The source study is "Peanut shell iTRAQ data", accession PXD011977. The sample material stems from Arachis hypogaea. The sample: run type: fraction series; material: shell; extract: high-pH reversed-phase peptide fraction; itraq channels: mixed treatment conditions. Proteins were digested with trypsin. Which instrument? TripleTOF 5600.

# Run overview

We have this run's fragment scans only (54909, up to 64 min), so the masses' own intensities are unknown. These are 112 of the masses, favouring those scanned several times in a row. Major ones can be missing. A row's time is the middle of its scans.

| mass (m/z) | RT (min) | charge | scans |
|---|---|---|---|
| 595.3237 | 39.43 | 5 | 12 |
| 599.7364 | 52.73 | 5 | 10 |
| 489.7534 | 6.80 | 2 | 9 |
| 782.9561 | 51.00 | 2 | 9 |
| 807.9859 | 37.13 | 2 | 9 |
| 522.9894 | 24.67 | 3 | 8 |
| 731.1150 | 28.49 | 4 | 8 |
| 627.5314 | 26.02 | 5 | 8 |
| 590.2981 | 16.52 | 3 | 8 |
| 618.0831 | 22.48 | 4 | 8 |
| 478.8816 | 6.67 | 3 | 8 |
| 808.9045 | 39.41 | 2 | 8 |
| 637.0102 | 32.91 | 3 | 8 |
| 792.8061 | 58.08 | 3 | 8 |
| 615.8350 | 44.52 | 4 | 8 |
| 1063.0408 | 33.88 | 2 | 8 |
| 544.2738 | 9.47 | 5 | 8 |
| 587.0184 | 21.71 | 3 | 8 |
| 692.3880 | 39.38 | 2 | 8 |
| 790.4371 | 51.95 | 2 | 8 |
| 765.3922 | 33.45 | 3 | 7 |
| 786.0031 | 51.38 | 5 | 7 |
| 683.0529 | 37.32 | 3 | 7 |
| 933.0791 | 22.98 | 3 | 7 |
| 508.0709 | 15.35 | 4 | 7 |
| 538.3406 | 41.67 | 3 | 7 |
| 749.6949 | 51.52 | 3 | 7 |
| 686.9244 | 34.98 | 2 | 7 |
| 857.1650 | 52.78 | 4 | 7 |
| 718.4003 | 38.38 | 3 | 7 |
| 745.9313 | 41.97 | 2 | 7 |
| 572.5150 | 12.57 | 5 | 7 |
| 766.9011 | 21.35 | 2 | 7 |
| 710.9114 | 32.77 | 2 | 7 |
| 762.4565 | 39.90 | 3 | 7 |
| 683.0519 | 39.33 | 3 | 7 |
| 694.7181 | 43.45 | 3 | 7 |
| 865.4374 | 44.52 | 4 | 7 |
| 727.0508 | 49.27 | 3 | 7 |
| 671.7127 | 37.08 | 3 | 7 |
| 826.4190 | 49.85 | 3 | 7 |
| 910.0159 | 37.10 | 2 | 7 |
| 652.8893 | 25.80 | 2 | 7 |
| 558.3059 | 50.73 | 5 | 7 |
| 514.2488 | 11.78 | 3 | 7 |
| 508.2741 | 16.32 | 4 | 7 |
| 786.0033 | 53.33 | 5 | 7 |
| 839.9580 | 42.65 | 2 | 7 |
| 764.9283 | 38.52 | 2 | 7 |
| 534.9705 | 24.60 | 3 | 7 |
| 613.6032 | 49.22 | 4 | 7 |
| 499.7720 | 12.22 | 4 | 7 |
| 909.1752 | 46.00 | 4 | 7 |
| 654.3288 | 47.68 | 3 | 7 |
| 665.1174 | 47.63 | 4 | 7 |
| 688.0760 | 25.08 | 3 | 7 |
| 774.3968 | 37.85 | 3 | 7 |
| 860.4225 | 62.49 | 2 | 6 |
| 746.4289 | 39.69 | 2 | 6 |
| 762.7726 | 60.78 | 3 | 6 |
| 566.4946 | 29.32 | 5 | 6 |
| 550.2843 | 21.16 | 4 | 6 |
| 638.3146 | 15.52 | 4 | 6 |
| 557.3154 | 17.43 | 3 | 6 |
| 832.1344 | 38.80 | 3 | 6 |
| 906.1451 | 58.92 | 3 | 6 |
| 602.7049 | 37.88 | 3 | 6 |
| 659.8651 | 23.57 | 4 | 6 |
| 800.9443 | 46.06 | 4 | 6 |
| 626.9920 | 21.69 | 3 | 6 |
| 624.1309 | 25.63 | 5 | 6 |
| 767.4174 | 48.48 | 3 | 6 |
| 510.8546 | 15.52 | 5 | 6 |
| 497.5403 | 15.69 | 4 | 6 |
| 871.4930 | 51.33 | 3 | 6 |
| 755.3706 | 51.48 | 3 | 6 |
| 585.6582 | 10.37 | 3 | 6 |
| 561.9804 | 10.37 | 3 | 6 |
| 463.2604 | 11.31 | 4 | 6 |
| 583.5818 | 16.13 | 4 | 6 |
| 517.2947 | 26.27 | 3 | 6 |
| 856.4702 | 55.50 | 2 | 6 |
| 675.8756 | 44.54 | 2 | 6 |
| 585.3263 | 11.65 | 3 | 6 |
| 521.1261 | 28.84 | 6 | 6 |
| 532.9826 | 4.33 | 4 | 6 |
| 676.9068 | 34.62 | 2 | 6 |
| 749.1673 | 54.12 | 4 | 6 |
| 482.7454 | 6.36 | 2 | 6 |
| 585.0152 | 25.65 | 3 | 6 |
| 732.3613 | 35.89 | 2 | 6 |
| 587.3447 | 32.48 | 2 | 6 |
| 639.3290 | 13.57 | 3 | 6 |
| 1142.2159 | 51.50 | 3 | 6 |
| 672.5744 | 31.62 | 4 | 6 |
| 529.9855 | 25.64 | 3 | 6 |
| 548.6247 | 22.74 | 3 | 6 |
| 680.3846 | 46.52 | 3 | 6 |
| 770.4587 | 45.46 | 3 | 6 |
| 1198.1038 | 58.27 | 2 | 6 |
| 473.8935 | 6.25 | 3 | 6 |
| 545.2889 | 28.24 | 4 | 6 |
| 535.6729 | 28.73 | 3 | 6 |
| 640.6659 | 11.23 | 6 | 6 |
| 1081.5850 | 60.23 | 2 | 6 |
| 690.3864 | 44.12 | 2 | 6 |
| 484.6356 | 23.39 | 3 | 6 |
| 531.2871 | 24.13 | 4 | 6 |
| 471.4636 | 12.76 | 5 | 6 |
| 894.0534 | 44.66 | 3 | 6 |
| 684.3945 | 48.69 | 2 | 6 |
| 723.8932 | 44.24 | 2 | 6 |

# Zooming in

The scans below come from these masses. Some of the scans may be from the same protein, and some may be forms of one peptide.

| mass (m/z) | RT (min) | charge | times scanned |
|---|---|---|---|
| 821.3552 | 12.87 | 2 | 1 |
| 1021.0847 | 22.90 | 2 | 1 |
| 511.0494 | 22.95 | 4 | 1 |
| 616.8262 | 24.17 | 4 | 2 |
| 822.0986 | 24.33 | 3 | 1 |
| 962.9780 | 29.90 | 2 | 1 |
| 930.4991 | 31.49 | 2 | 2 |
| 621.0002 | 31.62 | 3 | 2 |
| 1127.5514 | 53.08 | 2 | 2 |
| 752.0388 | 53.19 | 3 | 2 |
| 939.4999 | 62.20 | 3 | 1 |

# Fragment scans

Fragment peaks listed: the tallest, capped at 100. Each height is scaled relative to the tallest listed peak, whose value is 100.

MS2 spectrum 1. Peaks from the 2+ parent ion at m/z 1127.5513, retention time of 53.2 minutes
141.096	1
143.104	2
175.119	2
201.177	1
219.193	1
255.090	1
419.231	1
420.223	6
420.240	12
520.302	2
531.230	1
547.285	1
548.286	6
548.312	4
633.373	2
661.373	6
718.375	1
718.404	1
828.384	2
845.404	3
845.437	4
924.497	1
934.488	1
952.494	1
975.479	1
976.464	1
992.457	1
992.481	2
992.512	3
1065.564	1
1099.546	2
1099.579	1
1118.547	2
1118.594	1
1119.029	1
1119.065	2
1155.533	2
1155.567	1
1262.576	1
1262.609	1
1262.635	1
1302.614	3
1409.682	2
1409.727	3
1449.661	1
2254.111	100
Marked peaks: 175.12 = y1 +R; 845.44 = y7; 992.51 = y8 +F; 1155.57 = y9 +Y; 1302.61 = y10 +F; 420.24 = b1 +[iTRAQ8plex]-D; 661.37 = b3 +QI; 718.40 = b4 +G; 952.49 = b6 +SF; 1099.58 = b7 +F; 1262.64 = b8 +Y; 1409.73 = b9 +F; 531.23 = y4-NH3; 975.48 = y8-NH3; 845.40 = y14-NH3++; 934.49 = b6-H2O; 520.30 = a2; 1118.55 = p-H2O++; 1119.07 = p-NH3++
Sequence: [iTRAQ8plex]-DQIGSFFYFPSLNMQR
Match probability: 99%
Next best: n/a

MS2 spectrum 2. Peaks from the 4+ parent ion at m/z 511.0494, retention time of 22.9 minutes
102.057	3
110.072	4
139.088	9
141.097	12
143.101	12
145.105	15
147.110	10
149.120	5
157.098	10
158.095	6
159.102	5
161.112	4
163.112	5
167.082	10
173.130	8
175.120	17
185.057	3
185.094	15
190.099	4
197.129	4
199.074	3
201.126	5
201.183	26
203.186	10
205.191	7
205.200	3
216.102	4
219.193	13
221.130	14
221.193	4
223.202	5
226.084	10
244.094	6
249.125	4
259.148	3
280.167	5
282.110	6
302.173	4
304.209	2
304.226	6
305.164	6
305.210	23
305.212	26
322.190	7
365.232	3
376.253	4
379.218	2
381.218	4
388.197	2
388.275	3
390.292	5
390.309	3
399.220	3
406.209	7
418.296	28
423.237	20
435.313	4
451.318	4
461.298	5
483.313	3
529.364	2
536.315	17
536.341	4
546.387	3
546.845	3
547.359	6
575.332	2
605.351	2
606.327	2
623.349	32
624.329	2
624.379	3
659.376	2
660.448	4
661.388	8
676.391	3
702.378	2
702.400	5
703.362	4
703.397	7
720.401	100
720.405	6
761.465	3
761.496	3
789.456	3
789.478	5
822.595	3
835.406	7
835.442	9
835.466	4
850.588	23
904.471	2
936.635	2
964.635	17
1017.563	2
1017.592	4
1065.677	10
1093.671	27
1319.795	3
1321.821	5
Marked peaks: 175.12 = y1 +R; 322.19 = y2 +F; 423.24 = y3 +T; 536.32 = y4 +L; 623.35 = y5 +S; 720.41 = y6 +P; 835.44 = y7 +D; 418.30 = b1 +[iTRAQ8plex]-I; 850.59 = b2 +K[iTRAQ8plex]; 964.64 = b3 +N; 1093.67 = b4 +E; 661.39 = b6++ +ID; 158.10 = y1-NH3; 305.16 = y2-NH3; 406.21 = y3-NH3; 605.35 = y5-H2O; 606.33 = y5-NH3; 702.40 = y6-H2O; 390.31 = a1; 822.60 = a2; 936.64 = a3; 399.22 = internal PSLT; 676.39 = internal K[iTRAQ8plex]NE; 789.48 = internal K[iTRAQ8plex]NEI; 305.21 = whole tag
Sequence: [iTRAQ8plex]-IK[iTRAQ8plex]NEIDPSLTFR
Match probability: 99%
Next best: n/a

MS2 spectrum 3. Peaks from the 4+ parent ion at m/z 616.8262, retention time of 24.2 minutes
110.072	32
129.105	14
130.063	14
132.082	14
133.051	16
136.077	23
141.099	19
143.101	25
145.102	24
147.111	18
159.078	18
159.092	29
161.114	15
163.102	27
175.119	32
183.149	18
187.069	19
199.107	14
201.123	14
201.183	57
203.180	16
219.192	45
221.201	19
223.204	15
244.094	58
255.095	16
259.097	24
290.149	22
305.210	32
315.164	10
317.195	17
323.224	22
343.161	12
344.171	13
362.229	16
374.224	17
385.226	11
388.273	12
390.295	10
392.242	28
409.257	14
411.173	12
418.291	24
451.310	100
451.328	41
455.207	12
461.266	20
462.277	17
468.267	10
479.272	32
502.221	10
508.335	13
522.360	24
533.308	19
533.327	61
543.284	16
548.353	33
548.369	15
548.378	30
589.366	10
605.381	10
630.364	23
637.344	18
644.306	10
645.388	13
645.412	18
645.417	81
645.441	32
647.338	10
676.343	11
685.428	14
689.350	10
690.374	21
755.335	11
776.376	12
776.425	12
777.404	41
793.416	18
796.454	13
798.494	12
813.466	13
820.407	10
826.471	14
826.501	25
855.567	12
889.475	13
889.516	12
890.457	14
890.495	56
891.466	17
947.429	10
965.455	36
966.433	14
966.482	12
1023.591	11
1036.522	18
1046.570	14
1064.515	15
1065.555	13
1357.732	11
Marked peaks: 451.31 = y1 +K[iTRAQ8plex]; 548.37 = y2 +P; 645.42 = y3 +P; 855.57 = y5 +PI; 392.24 = b1 +[iTRAQ8plex]-S; 479.27 = b2 +S; 793.42 = b4 +WQ; 965.46 = b6 +DG; 1064.52 = b7 +V; 891.47 = y14-H2O++; 461.27 = b2-H2O; 647.34 = b3-H2O; 776.38 = b4-NH3; 947.43 = b6-H2O; 637.34 = a3; 1036.52 = a7; 159.09 = immonium W; 305.21 = whole tag
Sequence: [iTRAQ8plex]-SSWQDGVLGTNC[Carbamidomethyl]PIPPK[iTRAQ8plex]
Match probability: 99%
Next best: n/a

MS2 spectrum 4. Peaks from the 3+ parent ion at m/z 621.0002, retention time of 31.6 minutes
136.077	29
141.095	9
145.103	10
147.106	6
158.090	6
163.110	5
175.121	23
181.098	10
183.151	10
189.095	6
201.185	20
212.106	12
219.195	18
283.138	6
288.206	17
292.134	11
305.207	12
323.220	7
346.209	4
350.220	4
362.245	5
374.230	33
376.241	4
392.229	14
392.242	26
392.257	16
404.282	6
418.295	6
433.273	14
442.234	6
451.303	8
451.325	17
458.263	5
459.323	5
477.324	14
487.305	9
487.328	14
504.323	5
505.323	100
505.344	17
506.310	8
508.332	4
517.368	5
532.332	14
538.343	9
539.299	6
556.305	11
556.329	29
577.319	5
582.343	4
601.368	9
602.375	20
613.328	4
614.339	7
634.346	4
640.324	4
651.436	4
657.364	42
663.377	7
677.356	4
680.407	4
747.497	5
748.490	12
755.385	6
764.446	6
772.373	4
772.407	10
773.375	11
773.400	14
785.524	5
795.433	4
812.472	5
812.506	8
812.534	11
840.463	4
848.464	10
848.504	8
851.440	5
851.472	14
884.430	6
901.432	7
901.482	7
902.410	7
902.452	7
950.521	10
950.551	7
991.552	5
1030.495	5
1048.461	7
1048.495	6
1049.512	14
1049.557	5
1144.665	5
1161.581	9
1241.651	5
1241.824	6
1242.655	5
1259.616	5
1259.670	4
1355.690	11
Marked peaks: 175.12 = y1 +R; 556.33 = y5; 657.36 = y6 +T; 772.41 = y7 +D; 901.43 = y8 +E; 1048.50 = y9 +F; 1161.58 = y10 +L; 1355.69 = y12 +PP; 392.24 = b1 +[iTRAQ8plex]-S; 505.32 = b2 +L; 602.38 = b3 +P; 812.51 = b5 +PL; 158.09 = y1-NH3; 442.23 = y4-NH3; 539.30 = y5-NH3; 1030.50 = y9-H2O; 487.33 = b2-H2O; 477.32 = a2; 283.14 = internal PNA
Sequence: [iTRAQ8plex]-SLPPLFEDTPNAVR isolated at M+1
Match probability: 99%
Next best: n/a

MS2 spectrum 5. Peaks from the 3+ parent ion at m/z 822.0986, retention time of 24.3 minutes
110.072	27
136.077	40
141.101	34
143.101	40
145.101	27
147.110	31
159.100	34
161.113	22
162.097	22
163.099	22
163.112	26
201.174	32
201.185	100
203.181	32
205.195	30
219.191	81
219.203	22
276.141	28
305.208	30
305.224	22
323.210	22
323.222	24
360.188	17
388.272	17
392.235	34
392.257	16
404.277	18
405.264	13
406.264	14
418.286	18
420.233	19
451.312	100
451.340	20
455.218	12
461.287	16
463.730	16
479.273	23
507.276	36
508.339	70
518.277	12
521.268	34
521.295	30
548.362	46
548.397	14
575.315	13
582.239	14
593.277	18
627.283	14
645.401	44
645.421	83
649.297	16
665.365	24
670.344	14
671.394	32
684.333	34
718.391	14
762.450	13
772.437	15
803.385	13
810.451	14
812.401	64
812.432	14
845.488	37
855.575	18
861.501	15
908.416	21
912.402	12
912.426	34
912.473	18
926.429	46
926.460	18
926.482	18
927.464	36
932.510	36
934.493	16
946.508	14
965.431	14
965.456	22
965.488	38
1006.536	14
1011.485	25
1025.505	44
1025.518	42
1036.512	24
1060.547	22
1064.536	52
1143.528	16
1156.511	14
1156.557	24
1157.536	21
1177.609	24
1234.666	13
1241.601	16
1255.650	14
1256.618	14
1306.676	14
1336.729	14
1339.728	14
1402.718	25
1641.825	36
The same neutral mass as scan 3, in a different charge state and at about the same time. Recurring here: that scan's b1, b2, b6, b7, y1, y2, y3 and y5.
Marked peaks: 451.31 = y1 +K[iTRAQ8plex]; 548.36 = y2 +P; 645.42 = y3 +P; 323.21 = y3++; 855.58 = y5 +PI; 392.24 = b1 +[iTRAQ8plex]-S; 479.27 = b2 +S; 665.37 = b3 +W; 965.46 = b6 +QDG; 1064.54 = b7 +V; 1177.61 = b8 +L; 305.21 = whole tag
Sequence: [iTRAQ8plex]-SSWQDGVLGTNC[Carbamidomethyl]PIPPK[iTRAQ8plex]
Match probability: 99%
Next best: n/a

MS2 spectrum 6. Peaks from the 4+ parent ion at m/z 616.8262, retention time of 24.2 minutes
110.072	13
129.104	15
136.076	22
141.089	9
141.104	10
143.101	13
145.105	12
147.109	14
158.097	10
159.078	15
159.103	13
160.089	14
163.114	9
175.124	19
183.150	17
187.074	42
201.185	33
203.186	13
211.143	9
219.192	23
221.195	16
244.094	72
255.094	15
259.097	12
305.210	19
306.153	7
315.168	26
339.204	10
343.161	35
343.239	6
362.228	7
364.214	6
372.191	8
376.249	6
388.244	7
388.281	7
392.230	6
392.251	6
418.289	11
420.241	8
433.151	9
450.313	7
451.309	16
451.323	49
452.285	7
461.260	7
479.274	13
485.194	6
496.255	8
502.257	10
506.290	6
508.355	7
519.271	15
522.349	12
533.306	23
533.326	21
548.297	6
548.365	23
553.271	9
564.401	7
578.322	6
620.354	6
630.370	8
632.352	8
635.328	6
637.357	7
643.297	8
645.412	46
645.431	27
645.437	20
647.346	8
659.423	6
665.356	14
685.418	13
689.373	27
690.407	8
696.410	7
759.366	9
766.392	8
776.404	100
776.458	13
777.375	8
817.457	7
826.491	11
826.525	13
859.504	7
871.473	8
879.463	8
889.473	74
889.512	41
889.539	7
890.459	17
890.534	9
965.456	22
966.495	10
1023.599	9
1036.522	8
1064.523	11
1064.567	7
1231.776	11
The same precursor as scan 3 and at about the same time. Shared peaks include that scan's b1, b2, b6, b7, y2 and y3.
Marked peaks: 451.32 = y1 +K[iTRAQ8plex]; 548.37 = y2 +P; 645.43 = y3 +P; 392.25 = b1 +[iTRAQ8plex]-S; 479.27 = b2 +S; 665.36 = b3 +W; 965.46 = b6 +QDG; 1064.52 = b7 +V; 461.26 = b2-H2O; 647.35 = b3-H2O; 637.36 = a3; 305.21 = whole tag
Sequence: [iTRAQ8plex]-SSWQDGVLGTNC[Carbamidomethyl]PIPPK[iTRAQ8plex]
Match probability: 90%
Next best: n/a

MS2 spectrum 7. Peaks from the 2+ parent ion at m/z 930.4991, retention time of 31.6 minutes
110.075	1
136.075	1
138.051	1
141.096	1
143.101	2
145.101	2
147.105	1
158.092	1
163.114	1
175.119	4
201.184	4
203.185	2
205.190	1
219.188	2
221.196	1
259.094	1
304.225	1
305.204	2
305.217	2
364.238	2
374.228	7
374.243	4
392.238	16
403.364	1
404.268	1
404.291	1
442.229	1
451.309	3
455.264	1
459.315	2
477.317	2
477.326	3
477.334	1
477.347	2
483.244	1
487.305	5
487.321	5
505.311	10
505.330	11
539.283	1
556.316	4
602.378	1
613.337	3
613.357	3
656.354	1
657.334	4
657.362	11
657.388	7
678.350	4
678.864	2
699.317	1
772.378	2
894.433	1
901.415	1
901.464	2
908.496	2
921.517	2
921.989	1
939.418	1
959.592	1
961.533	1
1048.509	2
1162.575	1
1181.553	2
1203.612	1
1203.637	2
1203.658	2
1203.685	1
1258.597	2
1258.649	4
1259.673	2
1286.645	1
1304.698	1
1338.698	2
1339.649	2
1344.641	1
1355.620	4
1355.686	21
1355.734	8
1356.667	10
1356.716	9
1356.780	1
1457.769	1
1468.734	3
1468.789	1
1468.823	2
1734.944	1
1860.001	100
Marked peaks: 175.12 = y1 +R; 556.32 = y5; 657.36 = y6 +T; 1048.51 = y9 +FED; 1258.65 = y11 +PL; 1355.69 = y12 +P; 678.35 = y12++; 1468.79 = y13 +L; 392.24 = b1 +[iTRAQ8plex]-S; 505.33 = b2 +L; 602.38 = b3 +P; 959.59 = b6 +PLF; 1203.66 = b8 +ED; 1304.70 = b9 +T; 158.09 = y1-NH3; 487.32 = b2-H2O; 477.33 = a2; 921.52 = p-H2O++; 921.99 = p-NH3++; 455.26 = internal PPLF
Sequence: [iTRAQ8plex]-SLPPLFEDTPNAVR
Match probability: 99%
Next best: n/a

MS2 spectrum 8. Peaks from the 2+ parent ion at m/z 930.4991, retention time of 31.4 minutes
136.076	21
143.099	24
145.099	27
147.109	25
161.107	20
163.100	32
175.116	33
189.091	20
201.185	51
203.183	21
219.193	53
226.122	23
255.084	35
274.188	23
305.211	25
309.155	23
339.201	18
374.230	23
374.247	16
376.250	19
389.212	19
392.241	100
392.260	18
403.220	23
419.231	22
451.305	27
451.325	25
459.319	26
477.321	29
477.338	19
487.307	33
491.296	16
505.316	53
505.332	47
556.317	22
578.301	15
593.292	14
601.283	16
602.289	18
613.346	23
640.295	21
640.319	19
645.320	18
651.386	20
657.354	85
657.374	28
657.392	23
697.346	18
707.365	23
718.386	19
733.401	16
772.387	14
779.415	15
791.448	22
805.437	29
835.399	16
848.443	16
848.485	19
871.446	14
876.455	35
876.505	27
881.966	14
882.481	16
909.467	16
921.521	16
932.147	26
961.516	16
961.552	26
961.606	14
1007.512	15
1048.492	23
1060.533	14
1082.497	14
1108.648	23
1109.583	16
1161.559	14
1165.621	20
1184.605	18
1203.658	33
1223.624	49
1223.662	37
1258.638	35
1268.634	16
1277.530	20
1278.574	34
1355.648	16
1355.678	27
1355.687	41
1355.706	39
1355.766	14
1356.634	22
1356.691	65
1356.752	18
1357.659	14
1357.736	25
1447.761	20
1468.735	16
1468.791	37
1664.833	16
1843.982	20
The same precursor as scan 7 and at about the same time. The peaks in common include scan 7's b8, y1, y5, y6, y9, y11, y12 and y13.
Marked peaks: 175.12 = y1 +R; 274.19 = y2 +V; 556.32 = y5 +PNA; 657.37 = y6 +T; 772.39 = y7 +D; 1048.49 = y9 +FE; 1258.64 = y11 +PL; 1355.69 = y12 +P; 1468.79 = y13 +L; 392.24 = b1 +[iTRAQ8plex]-S; 505.33 = b2 +L; 1203.66 = b8; 487.31 = b2-H2O; 477.34 = a2; 921.52 = p-H2O++; 305.21 = whole tag
Sequence: [iTRAQ8plex]-SLPPLFEDTPNAVR
Match probability: 99%
Next best: n/a

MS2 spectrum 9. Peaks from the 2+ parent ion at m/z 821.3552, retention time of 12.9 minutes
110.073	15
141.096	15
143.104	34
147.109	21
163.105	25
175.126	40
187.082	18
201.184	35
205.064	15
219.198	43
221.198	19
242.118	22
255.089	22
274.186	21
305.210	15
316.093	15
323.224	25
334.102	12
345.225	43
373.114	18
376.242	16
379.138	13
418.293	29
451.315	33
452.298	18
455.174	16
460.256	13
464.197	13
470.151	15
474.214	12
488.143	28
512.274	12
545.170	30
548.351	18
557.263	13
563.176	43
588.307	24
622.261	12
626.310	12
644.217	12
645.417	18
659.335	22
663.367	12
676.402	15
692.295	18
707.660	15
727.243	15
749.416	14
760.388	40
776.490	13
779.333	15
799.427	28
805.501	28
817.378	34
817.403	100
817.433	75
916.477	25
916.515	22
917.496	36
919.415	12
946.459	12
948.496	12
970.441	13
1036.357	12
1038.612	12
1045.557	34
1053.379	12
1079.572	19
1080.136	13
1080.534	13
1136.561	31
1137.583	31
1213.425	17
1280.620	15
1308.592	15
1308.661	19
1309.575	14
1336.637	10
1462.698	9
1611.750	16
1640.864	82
Marked peaks: 274.19 = y2 +VR; 345.23 = y3 +A; 460.26 = y4 +D; 588.31 = y5 +Q; 659.34 = y6 +A; 760.39 = y7 +T; 817.40 = y8 +G; 916.48 = y9 +V; 1136.56 = y11 +GY; 626.31 = y12++ +D; 1308.59 = y13 +G; 334.10 = b3 +[Acetyl]-SGM[Oxidation]; 563.18 = b6 +GDG; 316.09 = b3-H2O; 373.11 = b4-H2O; 488.14 = b5-H2O; 545.17 = b6-H2O
Sequence: [Acetyl]-SGM[Oxidation]GDGYVGTAQDAVR
Match probability: 99%
Next best: n/a

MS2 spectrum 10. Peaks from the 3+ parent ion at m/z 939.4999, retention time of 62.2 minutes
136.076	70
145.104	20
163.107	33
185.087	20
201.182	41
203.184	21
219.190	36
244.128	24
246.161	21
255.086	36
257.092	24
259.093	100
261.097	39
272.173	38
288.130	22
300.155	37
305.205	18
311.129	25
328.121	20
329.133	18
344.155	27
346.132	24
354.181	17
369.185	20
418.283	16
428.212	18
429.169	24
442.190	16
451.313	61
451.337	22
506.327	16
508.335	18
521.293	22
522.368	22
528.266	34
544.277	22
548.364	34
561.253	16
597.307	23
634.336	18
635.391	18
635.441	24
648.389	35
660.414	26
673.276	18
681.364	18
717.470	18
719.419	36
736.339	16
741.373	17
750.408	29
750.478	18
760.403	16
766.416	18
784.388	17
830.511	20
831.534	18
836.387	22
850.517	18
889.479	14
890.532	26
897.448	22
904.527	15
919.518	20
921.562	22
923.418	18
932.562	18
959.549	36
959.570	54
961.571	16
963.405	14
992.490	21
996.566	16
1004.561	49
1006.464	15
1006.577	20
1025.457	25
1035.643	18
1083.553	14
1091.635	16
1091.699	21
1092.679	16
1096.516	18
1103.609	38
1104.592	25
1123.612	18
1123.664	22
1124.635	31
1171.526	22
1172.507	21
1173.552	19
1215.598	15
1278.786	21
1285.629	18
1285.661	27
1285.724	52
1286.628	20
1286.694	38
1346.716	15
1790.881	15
Marked peaks: 648.39 = y6; 719.42 = y7 +A; 1004.56 = y10 +DGL; 1103.61 = y11 +V; 1346.72 = y14 +GSV; 660.41 = b3 +[iTRAQ8plex]-ILE; 959.57 = b6 +GLE; 1285.72 = b8 +YY; 136.08 = immonium Y
Sequence: [iTRAQ8plex]-ILEGLEYYPSGSVVDGLAAAFLAR isolated at M+1
Match probability: 50%
Next best: n/a

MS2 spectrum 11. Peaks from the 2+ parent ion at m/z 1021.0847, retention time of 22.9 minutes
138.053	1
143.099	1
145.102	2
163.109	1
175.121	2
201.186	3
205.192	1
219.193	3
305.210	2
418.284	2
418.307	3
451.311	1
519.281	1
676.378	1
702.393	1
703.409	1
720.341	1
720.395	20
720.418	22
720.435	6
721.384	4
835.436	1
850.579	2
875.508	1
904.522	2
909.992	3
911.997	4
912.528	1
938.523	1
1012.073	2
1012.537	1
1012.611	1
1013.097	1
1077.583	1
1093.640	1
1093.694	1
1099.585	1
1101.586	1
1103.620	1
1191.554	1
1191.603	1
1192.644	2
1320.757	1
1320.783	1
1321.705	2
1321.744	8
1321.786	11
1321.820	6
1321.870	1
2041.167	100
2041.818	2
Same neutral mass as scan 2, at another charge and at about the same time. The peaks in common include that scan's b4, y1, y6 and y7.
Marked peaks: 175.12 = y1 +R; 720.40 = y6; 835.44 = y7 +D; 1191.60 = y10 +NEI; 1093.69 = b4; 1321.79 = b6 +ID; 702.39 = y6-H2O
Sequence: [iTRAQ8plex]-IK[iTRAQ8plex]NEIDPSLTFR
Match probability: 90%
Next best: n/a

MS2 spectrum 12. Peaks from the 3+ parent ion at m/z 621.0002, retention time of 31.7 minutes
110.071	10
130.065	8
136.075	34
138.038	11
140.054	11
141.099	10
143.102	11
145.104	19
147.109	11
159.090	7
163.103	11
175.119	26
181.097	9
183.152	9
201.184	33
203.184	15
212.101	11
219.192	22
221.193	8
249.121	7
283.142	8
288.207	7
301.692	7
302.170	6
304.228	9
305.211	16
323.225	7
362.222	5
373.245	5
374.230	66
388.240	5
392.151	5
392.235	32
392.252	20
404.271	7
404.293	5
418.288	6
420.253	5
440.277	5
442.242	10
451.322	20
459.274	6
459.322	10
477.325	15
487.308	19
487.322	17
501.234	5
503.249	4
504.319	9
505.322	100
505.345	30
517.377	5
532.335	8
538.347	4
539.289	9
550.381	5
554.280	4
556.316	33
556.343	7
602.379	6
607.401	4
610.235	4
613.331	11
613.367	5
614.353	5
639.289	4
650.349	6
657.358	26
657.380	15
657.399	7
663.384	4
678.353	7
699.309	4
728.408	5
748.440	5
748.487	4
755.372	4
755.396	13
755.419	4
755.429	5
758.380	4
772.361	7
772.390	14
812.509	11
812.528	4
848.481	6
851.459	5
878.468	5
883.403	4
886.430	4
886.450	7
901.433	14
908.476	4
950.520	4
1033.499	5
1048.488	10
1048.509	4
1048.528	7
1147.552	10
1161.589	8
Marked peaks: 175.12 = y1 +R; 459.27 = y4 +NAV; 556.32 = y5 +P; 657.36 = y6 +T; 772.39 = y7 +D; 901.43 = y8 +E; 1048.51 = y9 +F; 1161.59 = y10 +L; 678.35 = y12++ +PP; 392.25 = b1 +[iTRAQ8plex]-S; 505.32 = b2 +L; 602.38 = b3 +P; 812.51 = b5 +PL; 442.24 = y4-NH3; 539.29 = y5-NH3; 755.37 = y7-NH3; 487.32 = b2-H2O; 477.33 = a2; 305.21 = whole tag
Sequence: [iTRAQ8plex]-SLPPLFEDTPNAVR isolated at M+1
Match probability: 99%
Next best: n/a

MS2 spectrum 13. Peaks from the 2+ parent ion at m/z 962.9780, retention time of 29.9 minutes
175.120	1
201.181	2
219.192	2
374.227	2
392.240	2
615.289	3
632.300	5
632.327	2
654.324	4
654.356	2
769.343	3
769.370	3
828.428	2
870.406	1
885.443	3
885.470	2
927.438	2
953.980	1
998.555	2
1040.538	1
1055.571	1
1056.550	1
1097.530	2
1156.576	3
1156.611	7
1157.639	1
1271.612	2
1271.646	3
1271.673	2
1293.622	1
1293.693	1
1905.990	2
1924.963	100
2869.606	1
Marked peaks: 175.12 = y1 +R; 632.33 = y5; 828.43 = y7 +PV; 885.47 = y8 +G; 998.56 = y9 +L; 1055.57 = y10 +G; 1156.61 = y11 +T; 1271.65 = y12 +D; 392.24 = b1 +[iTRAQ8plex]-S; 654.36 = b3 +FD; 769.37 = b4 +D; 870.41 = b5 +T; 927.44 = b6 +G; 1040.54 = b7 +L; 1097.53 = b8 +G; 1293.69 = b10 +PV; 615.29 = y5-NH3; 953.98 = p-H2O++; 654.32 = internal PVPSSW
Sequence: [iTRAQ8plex]-SFDDTGLGPVPSSWR
Match probability: 99%
Next best: n/a

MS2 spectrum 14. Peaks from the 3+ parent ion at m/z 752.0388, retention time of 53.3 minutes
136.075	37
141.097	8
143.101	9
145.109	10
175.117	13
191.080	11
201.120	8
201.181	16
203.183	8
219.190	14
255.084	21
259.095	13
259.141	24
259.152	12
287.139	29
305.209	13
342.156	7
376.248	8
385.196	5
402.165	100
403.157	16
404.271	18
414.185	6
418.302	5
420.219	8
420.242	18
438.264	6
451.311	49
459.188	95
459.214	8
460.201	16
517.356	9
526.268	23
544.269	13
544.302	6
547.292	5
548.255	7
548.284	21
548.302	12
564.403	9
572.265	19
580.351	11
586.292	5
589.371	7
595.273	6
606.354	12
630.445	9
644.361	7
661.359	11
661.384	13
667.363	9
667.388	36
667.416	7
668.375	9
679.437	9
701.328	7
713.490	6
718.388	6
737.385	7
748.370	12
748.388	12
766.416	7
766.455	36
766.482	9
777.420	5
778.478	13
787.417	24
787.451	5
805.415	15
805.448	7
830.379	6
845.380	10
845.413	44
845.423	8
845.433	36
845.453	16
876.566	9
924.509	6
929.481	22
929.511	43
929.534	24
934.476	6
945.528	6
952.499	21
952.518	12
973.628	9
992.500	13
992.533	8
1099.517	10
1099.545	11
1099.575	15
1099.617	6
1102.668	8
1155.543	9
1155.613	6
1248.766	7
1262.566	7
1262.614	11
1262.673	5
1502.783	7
The same neutral mass as scan 1, at another charge and at about the same time. The peaks in common include scan 1's b3, b6, b7, b8, y1, y7, y8 and y9.
Marked peaks: 175.12 = y1 +R; 548.26 = y4 +NMQ; 748.37 = y6 +SL; 845.43 = y7 +P; 992.50 = y8 +F; 1155.54 = y9 +Y; 420.24 = b1 +[iTRAQ8plex]-D; 548.30 = b2 +Q; 661.38 = b3 +I; 805.45 = b5 +GS; 952.50 = b6 +F; 1099.58 = b7 +F; 1262.61 = b8 +Y; 845.41 = y14-NH3++; 644.36 = b3-NH3; 787.42 = b5-H2O; 934.48 = b6-H2O; 924.51 = a6; 136.08 = immonium Y
Sequence: [iTRAQ8plex]-DQIGSFFYFPSLNMQR
Match probability: 99%
Next best: n/a

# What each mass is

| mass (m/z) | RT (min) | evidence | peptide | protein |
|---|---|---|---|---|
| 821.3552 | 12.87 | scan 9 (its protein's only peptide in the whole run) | [Acetyl]-SGM[Oxidation]GDGYVGTAQDAVR | FAM50A/XAP5 C-terminal domain-containing protein (A0A444YHW1) (rests on one peptide) |
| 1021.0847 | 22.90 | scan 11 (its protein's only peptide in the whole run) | [iTRAQ8plex]-IK[iTRAQ8plex]NEIDPSLTFR | Succinate dehydrogenase [ubiquinone] iron-sulfur subunit, mitochondrial (A0A444YT04) (rests on one peptide) |
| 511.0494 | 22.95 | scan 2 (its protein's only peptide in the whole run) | [iTRAQ8plex]-IK[iTRAQ8plex]NEIDPSLTFR | Succinate dehydrogenase [ubiquinone] iron-sulfur subunit, mitochondrial (A0A444YT04) (rests on one peptide) |
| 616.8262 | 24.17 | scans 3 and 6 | [iTRAQ8plex]-SSWQDGVLGTNC[Carbamidomethyl]PIPPK[iTRAQ8plex] | Monocopper oxidase-like protein (A0A445ASR0) |
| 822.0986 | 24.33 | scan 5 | [iTRAQ8plex]-SSWQDGVLGTNC[Carbamidomethyl]PIPPK[iTRAQ8plex] | Monocopper oxidase-like protein (A0A445ASR0) |
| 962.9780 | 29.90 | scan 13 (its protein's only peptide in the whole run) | [iTRAQ8plex]-SFDDTGLGPVPSSWR | a variant or close relative of Subtilisin-like protease SBT1.7 (A0A445BUN6) (rests on one peptide) |
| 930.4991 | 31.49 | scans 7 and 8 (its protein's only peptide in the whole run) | [iTRAQ8plex]-SLPPLFEDTPNAVR | CSN8/PSMD8/EIF3K domain-containing protein (A0A444ZT53) (rests on one peptide) |
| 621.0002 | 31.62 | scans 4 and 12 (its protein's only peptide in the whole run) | [iTRAQ8plex]-SLPPLFEDTPNAVR isolated at M+1 | CSN8/PSMD8/EIF3K domain-containing protein (A0A444ZT53) (rests on one peptide) |
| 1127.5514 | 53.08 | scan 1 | [iTRAQ8plex]-DQIGSFFYFPSLNMQR | Monocopper oxidase-like protein (A0A445ASR0) |
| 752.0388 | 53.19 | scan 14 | [iTRAQ8plex]-DQIGSFFYFPSLNMQR | Monocopper oxidase-like protein (A0A445ASR0) |
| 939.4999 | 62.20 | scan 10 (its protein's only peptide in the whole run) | [iTRAQ8plex]-ILEGLEYYPSGSVVDGLAAAFLAR isolated at M+1 (uncertain) | Uncharacterized protein (A0A445CZT0), if the peptide is right (rests on one peptide) |

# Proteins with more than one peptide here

- Scans 1, 3, 5, 6 and 14: 2 peptides of Monocopper oxidase-like protein (Ahy_B01g053834, A0A445ASR0). These scans cover residues 97-113 and 124-139 of its 595 residues.